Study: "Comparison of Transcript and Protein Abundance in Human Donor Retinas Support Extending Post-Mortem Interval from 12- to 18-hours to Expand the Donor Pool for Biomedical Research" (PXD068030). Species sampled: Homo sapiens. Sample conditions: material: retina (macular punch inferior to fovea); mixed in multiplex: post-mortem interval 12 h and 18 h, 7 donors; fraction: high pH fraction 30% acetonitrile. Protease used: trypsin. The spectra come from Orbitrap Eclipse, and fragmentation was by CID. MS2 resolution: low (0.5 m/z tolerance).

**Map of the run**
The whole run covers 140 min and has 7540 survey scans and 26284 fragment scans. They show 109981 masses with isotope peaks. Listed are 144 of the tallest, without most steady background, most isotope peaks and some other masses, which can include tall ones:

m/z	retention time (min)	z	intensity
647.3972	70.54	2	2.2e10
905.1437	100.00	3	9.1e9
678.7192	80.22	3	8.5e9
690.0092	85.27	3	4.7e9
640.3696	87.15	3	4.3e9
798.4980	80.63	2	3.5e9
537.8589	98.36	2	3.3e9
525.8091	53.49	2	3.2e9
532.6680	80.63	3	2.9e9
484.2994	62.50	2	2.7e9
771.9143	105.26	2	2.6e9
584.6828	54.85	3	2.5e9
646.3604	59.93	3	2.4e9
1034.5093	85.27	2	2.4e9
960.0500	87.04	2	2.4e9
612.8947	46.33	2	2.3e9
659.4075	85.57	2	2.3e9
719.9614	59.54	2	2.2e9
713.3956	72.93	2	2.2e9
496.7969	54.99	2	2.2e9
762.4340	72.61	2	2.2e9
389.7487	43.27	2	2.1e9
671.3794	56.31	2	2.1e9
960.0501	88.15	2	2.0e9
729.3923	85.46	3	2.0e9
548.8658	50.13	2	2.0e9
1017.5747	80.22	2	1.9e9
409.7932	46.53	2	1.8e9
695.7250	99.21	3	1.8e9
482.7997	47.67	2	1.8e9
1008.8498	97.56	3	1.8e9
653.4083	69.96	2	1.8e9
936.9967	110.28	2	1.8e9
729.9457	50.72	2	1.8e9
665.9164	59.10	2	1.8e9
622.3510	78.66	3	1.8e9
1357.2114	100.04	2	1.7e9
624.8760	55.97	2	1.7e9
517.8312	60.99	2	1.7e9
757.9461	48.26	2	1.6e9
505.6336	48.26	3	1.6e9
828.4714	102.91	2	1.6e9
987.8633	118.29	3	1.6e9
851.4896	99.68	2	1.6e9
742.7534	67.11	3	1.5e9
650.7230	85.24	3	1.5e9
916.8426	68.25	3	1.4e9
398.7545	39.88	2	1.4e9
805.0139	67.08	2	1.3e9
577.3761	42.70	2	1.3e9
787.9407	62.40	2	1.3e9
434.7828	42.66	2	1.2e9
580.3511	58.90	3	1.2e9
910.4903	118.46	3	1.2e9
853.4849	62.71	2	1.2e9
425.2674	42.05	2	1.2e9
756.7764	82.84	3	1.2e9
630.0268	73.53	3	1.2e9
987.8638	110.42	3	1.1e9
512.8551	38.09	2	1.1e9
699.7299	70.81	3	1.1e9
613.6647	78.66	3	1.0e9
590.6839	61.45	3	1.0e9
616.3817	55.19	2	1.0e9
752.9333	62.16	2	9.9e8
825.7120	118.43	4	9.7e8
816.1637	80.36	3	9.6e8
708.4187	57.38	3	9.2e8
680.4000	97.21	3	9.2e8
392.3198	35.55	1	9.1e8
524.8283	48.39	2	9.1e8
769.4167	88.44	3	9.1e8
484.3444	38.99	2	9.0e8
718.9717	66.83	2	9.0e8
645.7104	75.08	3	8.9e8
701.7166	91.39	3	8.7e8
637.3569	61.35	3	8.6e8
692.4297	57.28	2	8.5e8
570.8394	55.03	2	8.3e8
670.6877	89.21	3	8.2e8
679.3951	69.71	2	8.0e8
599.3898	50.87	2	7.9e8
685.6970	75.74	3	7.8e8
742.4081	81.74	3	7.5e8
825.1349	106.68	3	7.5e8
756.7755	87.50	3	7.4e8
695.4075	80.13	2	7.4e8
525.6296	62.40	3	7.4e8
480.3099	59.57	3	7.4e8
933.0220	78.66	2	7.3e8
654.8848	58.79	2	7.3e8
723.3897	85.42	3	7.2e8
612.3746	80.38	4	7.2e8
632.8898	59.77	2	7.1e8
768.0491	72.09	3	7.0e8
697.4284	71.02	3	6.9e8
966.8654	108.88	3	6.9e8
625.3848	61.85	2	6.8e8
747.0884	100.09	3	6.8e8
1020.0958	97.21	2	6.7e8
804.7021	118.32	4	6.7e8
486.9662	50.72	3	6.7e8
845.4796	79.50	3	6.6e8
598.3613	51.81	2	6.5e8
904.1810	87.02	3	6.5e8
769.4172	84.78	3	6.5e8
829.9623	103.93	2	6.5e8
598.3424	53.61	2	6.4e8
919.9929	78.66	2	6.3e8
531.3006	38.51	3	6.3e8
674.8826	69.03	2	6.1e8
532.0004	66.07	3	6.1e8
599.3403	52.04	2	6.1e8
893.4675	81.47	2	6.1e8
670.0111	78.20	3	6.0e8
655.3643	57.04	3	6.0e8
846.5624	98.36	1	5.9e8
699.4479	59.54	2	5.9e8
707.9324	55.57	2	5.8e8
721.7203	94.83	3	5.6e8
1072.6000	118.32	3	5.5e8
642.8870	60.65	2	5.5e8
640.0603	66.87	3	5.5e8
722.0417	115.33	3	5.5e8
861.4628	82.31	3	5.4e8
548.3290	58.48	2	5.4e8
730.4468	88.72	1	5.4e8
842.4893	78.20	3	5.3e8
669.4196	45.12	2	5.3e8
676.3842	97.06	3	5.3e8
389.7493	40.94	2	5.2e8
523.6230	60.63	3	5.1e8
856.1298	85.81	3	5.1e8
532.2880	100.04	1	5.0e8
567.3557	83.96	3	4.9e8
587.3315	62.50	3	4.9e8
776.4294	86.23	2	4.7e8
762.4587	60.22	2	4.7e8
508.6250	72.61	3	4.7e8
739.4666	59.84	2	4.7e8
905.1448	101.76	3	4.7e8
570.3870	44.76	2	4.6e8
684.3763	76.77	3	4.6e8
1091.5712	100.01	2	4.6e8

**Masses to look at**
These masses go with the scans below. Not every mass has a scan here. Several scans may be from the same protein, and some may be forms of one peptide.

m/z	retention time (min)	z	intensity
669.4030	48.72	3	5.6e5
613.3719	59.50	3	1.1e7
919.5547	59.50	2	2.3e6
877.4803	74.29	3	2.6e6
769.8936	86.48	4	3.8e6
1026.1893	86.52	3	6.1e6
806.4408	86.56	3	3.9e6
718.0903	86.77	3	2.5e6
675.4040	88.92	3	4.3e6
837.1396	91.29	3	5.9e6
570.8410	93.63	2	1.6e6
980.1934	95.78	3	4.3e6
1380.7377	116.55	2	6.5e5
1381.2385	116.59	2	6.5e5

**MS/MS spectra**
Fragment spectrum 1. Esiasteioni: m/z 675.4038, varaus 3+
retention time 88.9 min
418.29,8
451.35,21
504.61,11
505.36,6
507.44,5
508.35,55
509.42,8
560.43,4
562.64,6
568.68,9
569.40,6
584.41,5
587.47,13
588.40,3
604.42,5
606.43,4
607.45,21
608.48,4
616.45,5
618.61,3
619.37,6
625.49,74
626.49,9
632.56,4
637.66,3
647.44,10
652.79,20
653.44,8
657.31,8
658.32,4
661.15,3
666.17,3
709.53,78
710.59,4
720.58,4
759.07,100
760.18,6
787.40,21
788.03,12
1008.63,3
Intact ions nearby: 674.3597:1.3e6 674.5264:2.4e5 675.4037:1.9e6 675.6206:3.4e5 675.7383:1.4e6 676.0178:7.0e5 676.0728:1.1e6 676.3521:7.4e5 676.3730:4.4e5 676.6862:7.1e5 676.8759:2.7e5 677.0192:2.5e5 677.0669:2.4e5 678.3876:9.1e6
Interpretation: [TMTpro]-SITPIEIDMIVGK[TMTpro]
Confidence: very high, 99%
Source protein: Isoform IIb of Profilin-2 (PFN2, P35080-2) (or a close relative)
Annotation:
418.29,8 (unassigned)
451.35,21 (y1)
504.61,11 (unassigned)
505.36,6 (unassigned)
507.44,5 (unassigned)
508.35,55 (y2)
509.42,8 (y2 13C)
560.43,4 (unassigned)
562.64,6 (unassigned)
568.68,9 (unassigned)
569.40,6 (unassigned)
584.41,5 (unassigned)
587.47,13 (b8 2+)
588.40,3 (unassigned)
604.42,5 (unassigned)
606.43,4 (b3)
607.45,21 (y3)
608.48,4 (y3 13C)
616.45,5 (unassigned)
618.61,3 (unassigned)
619.37,6 (unassigned)
625.49,74 (unassigned)
626.49,9 (unassigned)
632.56,4 (unassigned)
637.66,3 (unassigned)
647.44,10 (unassigned)
652.79,20 (b9 2+ or y9-H2O 2+)
653.44,8 (unassigned)
657.31,8 (unassigned)
658.32,4 (unassigned)
661.15,3 (unassigned)
666.17,3 (unassigned)
709.53,78 (b10 2+)
710.59,4 (unassigned)
720.58,4 (y4)
759.07,100 (b11 2+)
760.18,6 (unassigned)
787.40,21 (b12 2+)
788.03,12 (unassigned)
1008.63,3 (unassigned)

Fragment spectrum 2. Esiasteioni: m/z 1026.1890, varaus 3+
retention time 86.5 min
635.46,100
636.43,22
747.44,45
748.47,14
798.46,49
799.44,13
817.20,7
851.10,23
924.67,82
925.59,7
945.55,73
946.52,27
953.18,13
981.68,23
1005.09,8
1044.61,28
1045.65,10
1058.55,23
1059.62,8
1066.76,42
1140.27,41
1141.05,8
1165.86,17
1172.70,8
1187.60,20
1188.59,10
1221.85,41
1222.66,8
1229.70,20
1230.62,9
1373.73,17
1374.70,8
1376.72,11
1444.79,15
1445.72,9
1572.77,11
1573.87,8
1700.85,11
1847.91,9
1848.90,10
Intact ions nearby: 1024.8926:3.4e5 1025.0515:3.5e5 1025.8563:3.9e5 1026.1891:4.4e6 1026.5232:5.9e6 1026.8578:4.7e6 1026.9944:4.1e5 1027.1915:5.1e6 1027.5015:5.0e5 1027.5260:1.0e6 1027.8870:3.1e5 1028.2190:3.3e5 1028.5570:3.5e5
Interpretation: [TMTpro]-QWQPDVEWAQQFGGAVM[Oxidation]YPSK[TMTpro]
Confidence: very high, 99%
Source protein: NADH dehydrogenase [ubiquinone] iron-sulfur protein 2, mitochondrial (NDUFS2, O75306)
Annotation:
635.46,100 (y3)
636.43,22 (y3 13C)
747.44,45 (b3)
748.47,14 (b3 13C)
798.46,49 (y4)
799.44,13 (y4 13C)
817.20,7 (y12 2+)
851.10,23 (b11 2+)
924.67,82 (b12 2+)
925.59,7 (unassigned)
945.55,73 (y5)
946.52,27 (y5 13C)
953.18,13 (b13 2+)
981.68,23 (b14 2+)
1005.09,8 (unassigned)
1044.61,28 (y6)
1045.65,10 (y6 13C)
1058.55,23 (b6)
1059.62,8 (unassigned)
1066.76,42 (b16 2+)
1140.27,41 (b17 2+)
1141.05,8 (unassigned)
1165.86,17 (y18 2+)
1172.70,8 (y8)
1187.60,20 (b7)
1188.59,10 (b7 13C)
1221.85,41 (b18 2+)
1222.66,8 (unassigned)
1229.70,20 (y9)
1230.62,9 (y9 13C)
1373.73,17 (b8)
1374.70,8 (b8 13C)
1376.72,11 (y10)
1444.79,15 (b9)
1445.72,9 (b9 13C)
1572.77,11 (b10)
1573.87,8 (b10 13C)
1700.85,11 (b11)
1847.91,9 (b12)
1848.90,10 (b12 13C)

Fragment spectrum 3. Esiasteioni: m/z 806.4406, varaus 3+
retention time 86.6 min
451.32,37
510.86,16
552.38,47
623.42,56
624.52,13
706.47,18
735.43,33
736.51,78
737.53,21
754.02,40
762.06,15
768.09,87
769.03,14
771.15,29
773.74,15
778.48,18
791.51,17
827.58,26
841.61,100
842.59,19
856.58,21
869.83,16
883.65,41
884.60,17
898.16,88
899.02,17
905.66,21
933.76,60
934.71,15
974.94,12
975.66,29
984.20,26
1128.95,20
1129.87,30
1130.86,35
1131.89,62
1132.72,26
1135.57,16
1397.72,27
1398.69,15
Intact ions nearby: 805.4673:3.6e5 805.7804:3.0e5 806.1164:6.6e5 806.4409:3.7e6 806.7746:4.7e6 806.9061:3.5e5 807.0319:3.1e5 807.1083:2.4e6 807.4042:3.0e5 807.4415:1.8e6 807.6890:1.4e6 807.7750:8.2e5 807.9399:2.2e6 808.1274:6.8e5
Interpretation: [TMTpro]-LMLESQEFDHFLATK[TMTpro]
Confidence: very high, 99%
Source protein: 2-oxoadipate dehydrogenase complex component E1 (DHTKD1, Q96HY7)
Annotation:
451.32,37 (y1)
510.86,16 (y6 2+)
552.38,47 (y2)
623.42,56 (y3)
624.52,13 (y3 13C)
706.47,18 (y9 2+)
735.43,33 (unassigned)
736.51,78 (y4)
737.53,21 (y4 13C)
754.02,40 (unassigned)
762.06,15 (unassigned)
768.09,87 (b10 2+)
769.03,14 (unassigned)
771.15,29 (unassigned)
773.74,15 (unassigned)
778.48,18 (unassigned)
791.51,17 (b4)
827.58,26 (unassigned)
841.61,100 (b11 2+)
842.59,19 (unassigned)
856.58,21 (unassigned)
869.83,16 (unassigned)
883.65,41 (y5)
884.60,17 (y5 13C)
898.16,88 (b12 2+)
899.02,17 (unassigned)
905.66,21 (unassigned)
933.76,60 (b13 2+)
934.71,15 (unassigned)
974.94,12 (b14-H2O 2+)
975.66,29 (unassigned)
984.20,26 (b14 2+)
1128.95,20 (unassigned)
1129.87,30 (unassigned)
1130.86,35 (unassigned)
1131.89,62 (unassigned)
1132.72,26 (unassigned)
1135.57,16 (b7 or y7)
1397.72,27 (b9)
1398.69,15 (b9 13C)

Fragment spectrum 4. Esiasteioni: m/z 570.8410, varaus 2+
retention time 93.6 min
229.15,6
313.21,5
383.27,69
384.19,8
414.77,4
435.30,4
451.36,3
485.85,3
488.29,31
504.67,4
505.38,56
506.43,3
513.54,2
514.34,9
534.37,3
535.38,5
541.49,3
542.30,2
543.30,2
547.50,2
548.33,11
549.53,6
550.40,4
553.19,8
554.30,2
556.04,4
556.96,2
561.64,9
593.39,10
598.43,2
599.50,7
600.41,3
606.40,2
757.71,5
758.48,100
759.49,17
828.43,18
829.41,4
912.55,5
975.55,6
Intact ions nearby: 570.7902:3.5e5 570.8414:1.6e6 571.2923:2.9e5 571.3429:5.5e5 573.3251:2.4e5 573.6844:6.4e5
Interpretation: [TMTpro]-GWPLPGPL
Confidence: moderate, 80%
Source protein: Lipase maturation factor 1 (LMF1, Q96S06), if the peptide is right
Annotation:
229.15,6 (y2)
313.21,5 (unassigned)
383.27,69 (y4)
384.19,8 (y4 13C)
414.77,4 (unassigned)
435.30,4 (unassigned)
451.36,3 (unassigned)
485.85,3 (unassigned)
488.29,31 (unassigned)
504.67,4 (unassigned)
505.38,56 (unassigned)
506.43,3 (unassigned)
513.54,2 (unassigned)
514.34,9 (unassigned)
534.37,3 (unassigned)
535.38,5 (unassigned)
541.49,3 (unassigned)
542.30,2 (unassigned)
543.30,2 (unassigned)
547.50,2 (unassigned)
548.33,11 (b2)
549.53,6 (unassigned)
550.40,4 (unassigned)
553.19,8 (unassigned)
554.30,2 (unassigned)
556.04,4 (unassigned)
556.96,2 (unassigned)
561.64,9 (precursor-H2O 2+)
593.39,10 (y6)
598.43,2 (unassigned)
599.50,7 (unassigned)
600.41,3 (unassigned)
606.40,2 (unassigned)
757.71,5 (unassigned)
758.48,100 (b4)
759.49,17 (b4 13C)
828.43,18 (unassigned)
829.41,4 (unassigned)
912.55,5 (b6)
975.55,6 (unassigned)

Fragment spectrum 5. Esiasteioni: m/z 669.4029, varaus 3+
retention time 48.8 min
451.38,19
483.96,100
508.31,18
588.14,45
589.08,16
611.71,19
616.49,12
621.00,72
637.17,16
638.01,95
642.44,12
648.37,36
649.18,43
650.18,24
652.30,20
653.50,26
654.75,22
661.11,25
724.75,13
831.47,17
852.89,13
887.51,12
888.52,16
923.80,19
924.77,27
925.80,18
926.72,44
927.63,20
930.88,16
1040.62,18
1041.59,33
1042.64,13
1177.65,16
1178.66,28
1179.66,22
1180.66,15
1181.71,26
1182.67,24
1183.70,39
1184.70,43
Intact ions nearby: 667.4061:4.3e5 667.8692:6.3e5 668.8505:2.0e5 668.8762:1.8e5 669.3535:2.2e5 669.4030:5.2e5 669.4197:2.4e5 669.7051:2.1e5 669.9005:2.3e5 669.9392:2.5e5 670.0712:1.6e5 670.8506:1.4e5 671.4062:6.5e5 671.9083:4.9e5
Interpretation: unidentified

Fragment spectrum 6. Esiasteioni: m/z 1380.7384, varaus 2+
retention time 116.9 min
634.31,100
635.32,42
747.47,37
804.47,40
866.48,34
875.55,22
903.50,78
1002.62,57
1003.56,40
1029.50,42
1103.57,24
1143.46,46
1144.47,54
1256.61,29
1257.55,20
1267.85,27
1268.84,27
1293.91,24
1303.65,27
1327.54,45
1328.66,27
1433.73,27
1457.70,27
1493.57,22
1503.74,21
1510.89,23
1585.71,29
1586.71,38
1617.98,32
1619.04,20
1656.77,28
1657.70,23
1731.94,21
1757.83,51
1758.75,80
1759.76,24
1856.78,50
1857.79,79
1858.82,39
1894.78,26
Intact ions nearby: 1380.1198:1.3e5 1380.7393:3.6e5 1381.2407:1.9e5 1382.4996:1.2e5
Interpretation: [TMTpro]-TIDIGVVTAEEALNYGFSGVMLR via the M+1 peak
Confidence: low, 55%
Other candidates: [TMTpro]-TIDIGVVTAEEALN[Deamidated]YGFSGVMLR (low, 40%)
A deamidated peptide is hard to tell from a heavier isotope of the unmodified one.
Source protein: NADH dehydrogenase [ubiquinone] iron-sulfur protein 2, mitochondrial (NDUFS2, O75306)
Annotation, taking the likeliest candidate:
634.31,100 (b3)
635.32,42 (b3 13C)
747.47,37 (b4)
804.47,40 (b5)
866.48,34 (y8)
875.55,22 (a6)
903.50,78 (b6)
1002.62,57 (b7)
1003.56,40 (b7 13C)
1029.50,42 (y9)
1103.57,24 (b8)
1143.46,46 (y10)
1144.47,54 (unassigned)
1256.61,29 (y11)
1257.55,20 (y11 13C)
1267.85,27 (unassigned)
1268.84,27 (unassigned)
1293.91,24 (unassigned)
1303.65,27 (b10)
1327.54,45 (y12)
1328.66,27 (y12 13C)
1433.73,27 (unassigned)
1457.70,27 (unassigned)
1493.57,22 (unassigned)
1503.74,21 (b12)
1510.89,23 (unassigned)
1585.71,29 (y14)
1586.71,38 (unassigned)
1617.98,32 (unassigned)
1619.04,20 (unassigned)
1656.77,28 (y15)
1657.70,23 (y15 13C)
1731.94,21 (unassigned)
1757.83,51 (y16)
1758.75,80 (unassigned)
1759.76,24 (unassigned)
1856.78,50 (y17)
1857.79,79 (unassigned)
1858.82,39 (unassigned)
1894.78,26 (unassigned)

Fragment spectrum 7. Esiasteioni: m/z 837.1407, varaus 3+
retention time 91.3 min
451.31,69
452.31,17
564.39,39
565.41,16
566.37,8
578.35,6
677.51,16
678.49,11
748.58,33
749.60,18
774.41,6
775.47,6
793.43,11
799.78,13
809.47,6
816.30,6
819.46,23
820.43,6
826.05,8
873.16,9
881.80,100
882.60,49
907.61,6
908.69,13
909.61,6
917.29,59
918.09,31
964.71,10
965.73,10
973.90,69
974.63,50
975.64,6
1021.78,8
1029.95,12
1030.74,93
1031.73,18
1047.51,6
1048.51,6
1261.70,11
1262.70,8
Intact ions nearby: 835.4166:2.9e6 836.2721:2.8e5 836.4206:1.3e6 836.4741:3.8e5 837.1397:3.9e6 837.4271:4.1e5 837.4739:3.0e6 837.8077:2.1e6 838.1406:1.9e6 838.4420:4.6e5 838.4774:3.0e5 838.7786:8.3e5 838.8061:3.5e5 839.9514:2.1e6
Interpretation: [TMTpro]-C[Carbamidomethyl]LPVC[Carbamidomethyl]IDVGTDNIALLK[TMTpro]
Confidence: very high, 99%
Source protein: NAD-dependent malic enzyme, mitochondrial (ME2, P23368)
Annotation:
451.31,69 (y1)
452.31,17 (y1 13C)
564.39,39 (y2)
565.41,16 (y2 13C)
566.37,8 (unassigned)
578.35,6 (b2)
677.51,16 (y3)
678.49,11 (unassigned)
748.58,33 (y4)
749.60,18 (y4 13C)
774.41,6 (b4)
775.47,6 (unassigned)
793.43,11 (unassigned)
799.78,13 (unassigned)
809.47,6 (unassigned)
816.30,6 (unassigned)
819.46,23 (unassigned)
820.43,6 (unassigned)
826.05,8 (unassigned)
873.16,9 (unassigned)
881.80,100 (b13 2+)
882.60,49 (unassigned)
907.61,6 (unassigned)
908.69,13 (unassigned)
909.61,6 (unassigned)
917.29,59 (b14 2+)
918.09,31 (unassigned)
964.71,10 (b15-H2O 2+)
965.73,10 (unassigned)
973.90,69 (b15 2+)
974.63,50 (unassigned)
975.64,6 (unassigned)
1021.78,8 (unassigned)
1029.95,12 (b16 2+)
1030.74,93 (unassigned)
1031.73,18 (unassigned)
1047.51,6 (b6)
1048.51,6 (unassigned)
1261.70,11 (b8)
1262.70,8 (b8 13C)

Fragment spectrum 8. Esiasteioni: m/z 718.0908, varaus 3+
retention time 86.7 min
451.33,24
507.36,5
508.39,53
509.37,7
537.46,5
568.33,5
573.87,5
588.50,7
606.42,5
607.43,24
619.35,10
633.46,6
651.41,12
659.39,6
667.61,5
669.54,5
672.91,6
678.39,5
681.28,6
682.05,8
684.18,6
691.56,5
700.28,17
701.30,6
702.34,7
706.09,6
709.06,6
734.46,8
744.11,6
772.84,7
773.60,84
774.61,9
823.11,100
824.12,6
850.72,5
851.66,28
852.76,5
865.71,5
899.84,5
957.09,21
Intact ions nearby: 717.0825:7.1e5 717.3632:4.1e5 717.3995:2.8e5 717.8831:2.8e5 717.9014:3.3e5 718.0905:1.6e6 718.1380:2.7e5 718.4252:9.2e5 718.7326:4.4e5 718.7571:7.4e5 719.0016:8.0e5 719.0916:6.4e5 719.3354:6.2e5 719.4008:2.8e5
Relative to scan 1, the neutral mass is about 128.06 Da heavier. Shared peaks include that scan's y1, y2 and y3. Moved by the same mass, divided by the ion's charge: scan 1's b3 to 734.46 (b4 here), b8 2+ to 651.41 (b9 2+ here), b10 2+ to 773.60 (b11 2+ here), b11 2+ to 823.11 (b12 2+ here).
Interpretation: [TMTpro]-QSITPIEIDMIVGK[TMTpro]
Confidence: high, 90%
Source protein: Isoform IIb of Profilin-2 (PFN2, P35080-2) (or a close relative)
Annotation:
451.33,24 (y1)
507.36,5 (unassigned)
508.39,53 (y2)
509.37,7 (y2 13C)
537.46,5 (b7 2+)
568.33,5 (unassigned)
573.87,5 (unassigned)
588.50,7 (unassigned)
606.42,5 (unassigned)
607.43,24 (y3)
619.35,10 (unassigned)
633.46,6 (b3)
651.41,12 (b9 2+)
659.39,6 (unassigned)
667.61,5 (unassigned)
669.54,5 (unassigned)
672.91,6 (unassigned)
678.39,5 (unassigned)
681.28,6 (unassigned)
682.05,8 (unassigned)
684.18,6 (unassigned)
691.56,5 (unassigned)
700.28,17 (unassigned)
701.30,6 (unassigned)
702.34,7 (unassigned)
706.09,6 (unassigned)
709.06,6 (unassigned)
734.46,8 (b4)
744.11,6 (unassigned)
772.84,7 (unassigned)
773.60,84 (b11 2+)
774.61,9 (unassigned)
823.11,100 (b12 2+)
824.12,6 (unassigned)
850.72,5 (unassigned)
851.66,28 (y5 or b13 2+)
852.76,5 (unassigned)
865.71,5 (unassigned)
899.84,5 (unassigned)
957.09,21 (unassigned)

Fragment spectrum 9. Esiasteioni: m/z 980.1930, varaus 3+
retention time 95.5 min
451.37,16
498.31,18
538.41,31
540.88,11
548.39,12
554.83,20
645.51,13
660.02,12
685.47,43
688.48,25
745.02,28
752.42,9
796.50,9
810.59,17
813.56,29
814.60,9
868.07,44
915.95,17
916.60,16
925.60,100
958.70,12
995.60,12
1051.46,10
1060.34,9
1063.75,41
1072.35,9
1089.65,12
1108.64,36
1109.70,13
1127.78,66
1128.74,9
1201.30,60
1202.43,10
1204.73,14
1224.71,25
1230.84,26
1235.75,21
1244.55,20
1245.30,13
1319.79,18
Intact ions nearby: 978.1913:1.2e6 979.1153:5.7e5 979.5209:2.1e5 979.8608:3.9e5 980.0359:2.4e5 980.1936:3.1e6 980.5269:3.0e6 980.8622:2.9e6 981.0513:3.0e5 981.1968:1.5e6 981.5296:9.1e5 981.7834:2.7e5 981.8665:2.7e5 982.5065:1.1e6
Interpretation: [TMTpro]-PGGVHQDLPLGLMDDIYQFSK[TMTpro]
Confidence: very high, 99%
Source protein: NADH dehydrogenase [ubiquinone] iron-sulfur protein 2, mitochondrial (NDUFS2, O75306)
Annotation:
451.37,16 (y1)
498.31,18 (b3-H2O or b7 2+)
538.41,31 (y2)
540.88,11 (unassigned)
548.39,12 (unassigned)
554.83,20 (b8 2+)
645.51,13 (unassigned)
660.02,12 (b10 2+)
685.47,43 (y3)
688.48,25 (b11 2+)
745.02,28 (b12 2+)
752.42,9 (b5)
796.50,9 (y4-NH3)
810.59,17 (b13 2+)
813.56,29 (y4)
814.60,9 (y4 13C)
868.07,44 (unassigned)
915.95,17 (y13 2+)
916.60,16 (unassigned)
925.60,100 (b15 2+)
958.70,12 (unassigned)
995.60,12 (b7)
1051.46,10 (unassigned)
1060.34,9 (unassigned)
1063.75,41 (b17 2+)
1072.35,9 (unassigned)
1089.65,12 (y6)
1108.64,36 (b8)
1109.70,13 (b8 13C)
1127.78,66 (b18 2+)
1128.74,9 (unassigned)
1201.30,60 (b19 2+)
1202.43,10 (unassigned)
1204.73,14 (y7)
1224.71,25 (unassigned)
1230.84,26 (unassigned)
1235.75,21 (b20-H2O 2+)
1244.55,20 (b20 2+)
1245.30,13 (unassigned)
1319.79,18 (y8)

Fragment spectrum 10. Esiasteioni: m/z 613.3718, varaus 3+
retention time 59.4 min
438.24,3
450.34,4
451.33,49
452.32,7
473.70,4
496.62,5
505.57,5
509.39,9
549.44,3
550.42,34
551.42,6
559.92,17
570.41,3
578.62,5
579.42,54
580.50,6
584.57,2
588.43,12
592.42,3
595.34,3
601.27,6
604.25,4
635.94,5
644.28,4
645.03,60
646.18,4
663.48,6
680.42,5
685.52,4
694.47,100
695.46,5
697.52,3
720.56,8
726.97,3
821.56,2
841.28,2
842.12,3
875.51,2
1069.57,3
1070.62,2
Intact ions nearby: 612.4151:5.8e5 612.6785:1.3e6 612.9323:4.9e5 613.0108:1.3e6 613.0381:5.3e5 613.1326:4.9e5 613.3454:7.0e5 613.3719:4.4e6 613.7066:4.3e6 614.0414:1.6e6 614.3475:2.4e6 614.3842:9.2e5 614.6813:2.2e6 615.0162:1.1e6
Interpretation: [TMTpro]-SGAGNIAAATGLVK[TMTpro]
Confidence: very high, 99%
Source protein: Beta-synuclein (SNCB, Q16143)
Annotation:
438.24,3 (unassigned)
450.34,4 (unassigned)
451.33,49 (y1)
452.32,7 (y1 13C)
473.70,4 (unassigned)
496.62,5 (unassigned)
505.57,5 (unassigned)
509.39,9 (b9 2+)
549.44,3 (unassigned)
550.42,34 (y2)
551.42,6 (y2 13C)
559.92,17 (b10 2+)
570.41,3 (unassigned)
578.62,5 (unassigned)
579.42,54 (b11-H2O 2+)
580.50,6 (unassigned)
584.57,2 (unassigned)
588.43,12 (b11 2+)
592.42,3 (unassigned)
595.34,3 (unassigned)
601.27,6 (unassigned)
604.25,4 (unassigned)
635.94,5 (unassigned)
644.28,4 (unassigned)
645.03,60 (b12 2+)
646.18,4 (unassigned)
663.48,6 (y3)
680.42,5 (unassigned)
685.52,4 (unassigned)
694.47,100 (b13 2+)
695.46,5 (unassigned)
697.52,3 (unassigned)
720.56,8 (y4)
726.97,3 (unassigned)
821.56,2 (y5)
841.28,2 (unassigned)
842.12,3 (unassigned)
875.51,2 (b7)
1069.57,3 (unassigned)
1070.62,2 (unassigned)

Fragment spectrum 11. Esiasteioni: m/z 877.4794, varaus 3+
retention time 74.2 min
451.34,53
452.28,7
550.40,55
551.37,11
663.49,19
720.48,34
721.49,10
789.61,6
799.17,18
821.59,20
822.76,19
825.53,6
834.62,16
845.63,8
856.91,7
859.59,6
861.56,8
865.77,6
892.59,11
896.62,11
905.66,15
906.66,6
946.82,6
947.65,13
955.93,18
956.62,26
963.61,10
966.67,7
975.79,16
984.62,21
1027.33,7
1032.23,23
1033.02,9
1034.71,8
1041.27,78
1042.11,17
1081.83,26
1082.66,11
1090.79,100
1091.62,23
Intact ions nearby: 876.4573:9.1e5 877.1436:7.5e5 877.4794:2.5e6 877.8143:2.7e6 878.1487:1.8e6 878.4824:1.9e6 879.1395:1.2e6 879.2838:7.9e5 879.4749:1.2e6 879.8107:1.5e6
Compared with scan 10, this peptide measures about 792.32 Da heavier. Shared peaks include that scan's y1, y2, y3, y4 and y5. Shifted by that mass, divided by the ion's charge: scan 10's b9 2+ to 905.66 (b20 2+ here), b10 2+ to 955.93 (b21 2+ here), b11 2+ to 984.62 (b22 2+ here), b12 2+ to 1041.27 (b23 2+ here), b13 2+ to 1090.79 (b24 2+ here).
Interpretation: EQASHLGGAVFSGAGNIAAATGLVK[TMTpro]
Confidence: high, 90%
Source protein: Beta-synuclein (SNCB, Q16143)
Annotation:
451.34,53 (y1)
452.28,7 (y1 13C)
550.40,55 (y2)
551.37,11 (y2 13C)
663.49,19 (y3)
720.48,34 (y4)
721.49,10 (y4 13C)
789.61,6 (unassigned)
799.17,18 (b17 2+)
821.59,20 (y5)
822.76,19 (unassigned)
825.53,6 (b18-H2O 2+)
834.62,16 (b18 2+ or y24 3+)
845.63,8 (unassigned)
856.91,7 (unassigned)
859.59,6 (unassigned)
861.56,8 (unassigned)
865.77,6 (unassigned)
892.59,11 (y6)
896.62,11 (b20-H2O 2+)
905.66,15 (b20 2+)
906.66,6 (unassigned)
946.82,6 (unassigned)
947.65,13 (unassigned)
955.93,18 (b21 2+)
956.62,26 (unassigned)
963.61,10 (y7)
966.67,7 (unassigned)
975.79,16 (unassigned)
984.62,21 (b22 2+)
1027.33,7 (unassigned)
1032.23,23 (b23-H2O 2+)
1033.02,9 (unassigned)
1034.71,8 (y8)
1041.27,78 (b23 2+)
1042.11,17 (unassigned)
1081.83,26 (unassigned)
1082.66,11 (unassigned)
1090.79,100 (b24 2+)
1091.62,23 (unassigned)

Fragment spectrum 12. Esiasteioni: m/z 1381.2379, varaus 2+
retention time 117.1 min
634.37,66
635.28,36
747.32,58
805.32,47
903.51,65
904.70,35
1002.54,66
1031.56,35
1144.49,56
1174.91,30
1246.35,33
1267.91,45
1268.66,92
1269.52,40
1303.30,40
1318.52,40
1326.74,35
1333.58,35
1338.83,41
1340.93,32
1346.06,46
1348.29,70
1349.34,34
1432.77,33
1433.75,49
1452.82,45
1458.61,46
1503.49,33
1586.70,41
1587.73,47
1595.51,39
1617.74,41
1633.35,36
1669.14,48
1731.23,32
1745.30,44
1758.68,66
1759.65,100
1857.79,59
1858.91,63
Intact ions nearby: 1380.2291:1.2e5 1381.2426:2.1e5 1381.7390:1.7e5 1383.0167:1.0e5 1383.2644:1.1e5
Interpretation: [TMTpro]-TIDIGVVTAEEALNYGFSGVMLR via the M+2 peak
Confidence: moderate, 80%
Other candidates: [TMTpro]-TIDIGVVTAEEALN[Deamidated]YGFSGVMLR via the M+1 peak (very low, 10%)
A deamidated peptide is hard to tell from a heavier isotope of the unmodified one.
Source protein: NADH dehydrogenase [ubiquinone] iron-sulfur protein 2, mitochondrial (NDUFS2, O75306)
Annotation, taking the likeliest candidate:
634.37,66 (b3)
635.28,36 (b3 13C)
747.32,58 (b4)
805.32,47 (unassigned)
903.51,65 (b6)
904.70,35 (b6 13C)
1002.54,66 (b7)
1031.56,35 (unassigned)
1144.49,56 (unassigned)
1174.91,30 (unassigned)
1246.35,33 (unassigned)
1267.91,45 (unassigned)
1268.66,92 (unassigned)
1269.52,40 (unassigned)
1303.30,40 (unassigned)
1318.52,40 (unassigned)
1326.74,35 (unassigned)
1333.58,35 (unassigned)
1338.83,41 (unassigned)
1340.93,32 (unassigned)
1346.06,46 (unassigned)
1348.29,70 (unassigned)
1349.34,34 (unassigned)
1432.77,33 (b11)
1433.75,49 (unassigned)
1452.82,45 (unassigned)
1458.61,46 (unassigned)
1503.49,33 (unassigned)
1586.70,41 (unassigned)
1587.73,47 (unassigned)
1595.51,39 (unassigned)
1617.74,41 (unassigned)
1633.35,36 (unassigned)
1669.14,48 (unassigned)
1731.23,32 (unassigned)
1745.30,44 (unassigned)
1758.68,66 (unassigned)
1759.65,100 (unassigned)
1857.79,59 (unassigned)
1858.91,63 (unassigned)

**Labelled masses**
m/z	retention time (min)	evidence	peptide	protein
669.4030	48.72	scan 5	not assigned	-
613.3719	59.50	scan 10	[TMTpro]-SGAGNIAAATGLVK[TMTpro]	SNCB
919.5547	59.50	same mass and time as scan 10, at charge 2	[TMTpro]-SGAGNIAAATGLVK[TMTpro]	SNCB
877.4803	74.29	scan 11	EQASHLGGAVFSGAGNIAAATGLVK[TMTpro]	SNCB
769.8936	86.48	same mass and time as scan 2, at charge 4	[TMTpro]-QWQPDVEWAQQFGGAVM[Oxidation]YPSK[TMTpro]	NDUFS2
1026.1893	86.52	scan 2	[TMTpro]-QWQPDVEWAQQFGGAVM[Oxidation]YPSK[TMTpro]	NDUFS2
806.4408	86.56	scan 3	[TMTpro]-LMLESQEFDHFLATK[TMTpro]	DHTKD1
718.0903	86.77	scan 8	[TMTpro]-QSITPIEIDMIVGK[TMTpro]	PFN2 (or a close relative)
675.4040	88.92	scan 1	[TMTpro]-SITPIEIDMIVGK[TMTpro]	PFN2 (or a close relative)
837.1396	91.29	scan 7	[TMTpro]-C[Carbamidomethyl]LPVC[Carbamidomethyl]IDVGTDNIALLK[TMTpro]	ME2
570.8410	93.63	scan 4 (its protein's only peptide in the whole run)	[TMTpro]-GWPLPGPL (uncertain)	LMF1, if the peptide is right (rests on one peptide)
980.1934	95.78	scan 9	[TMTpro]-PGGVHQDLPLGLMDDIYQFSK[TMTpro]	NDUFS2
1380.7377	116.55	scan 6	[TMTpro]-TIDIGVVTAEEALNYGFSGVMLR via the M+1 peak (uncertain)	NDUFS2
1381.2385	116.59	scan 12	[TMTpro]-TIDIGVVTAEEALNYGFSGVMLR via the M+2 peak (uncertain)	NDUFS2

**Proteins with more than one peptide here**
- Scans 1 and 8: 2 peptides of Isoform IIb of Profilin-2 (PFN2, P35080-2). These scans cover residues 41-54 of its 140 residues. Each could also come from a close relative.
- Scans 2, 6, 9 and 12: 3 peptides of NADH dehydrogenase [ubiquinone] iron-sulfur protein 2, mitochondrial (NDUFS2, O75306). These scans cover residues 36-56, 229-249 and 272-294 of its 463 residues.
- Scans 10 and 11: 2 peptides of Beta-synuclein (SNCB, Q16143). These scans cover residues 61-85 of its 134 residues.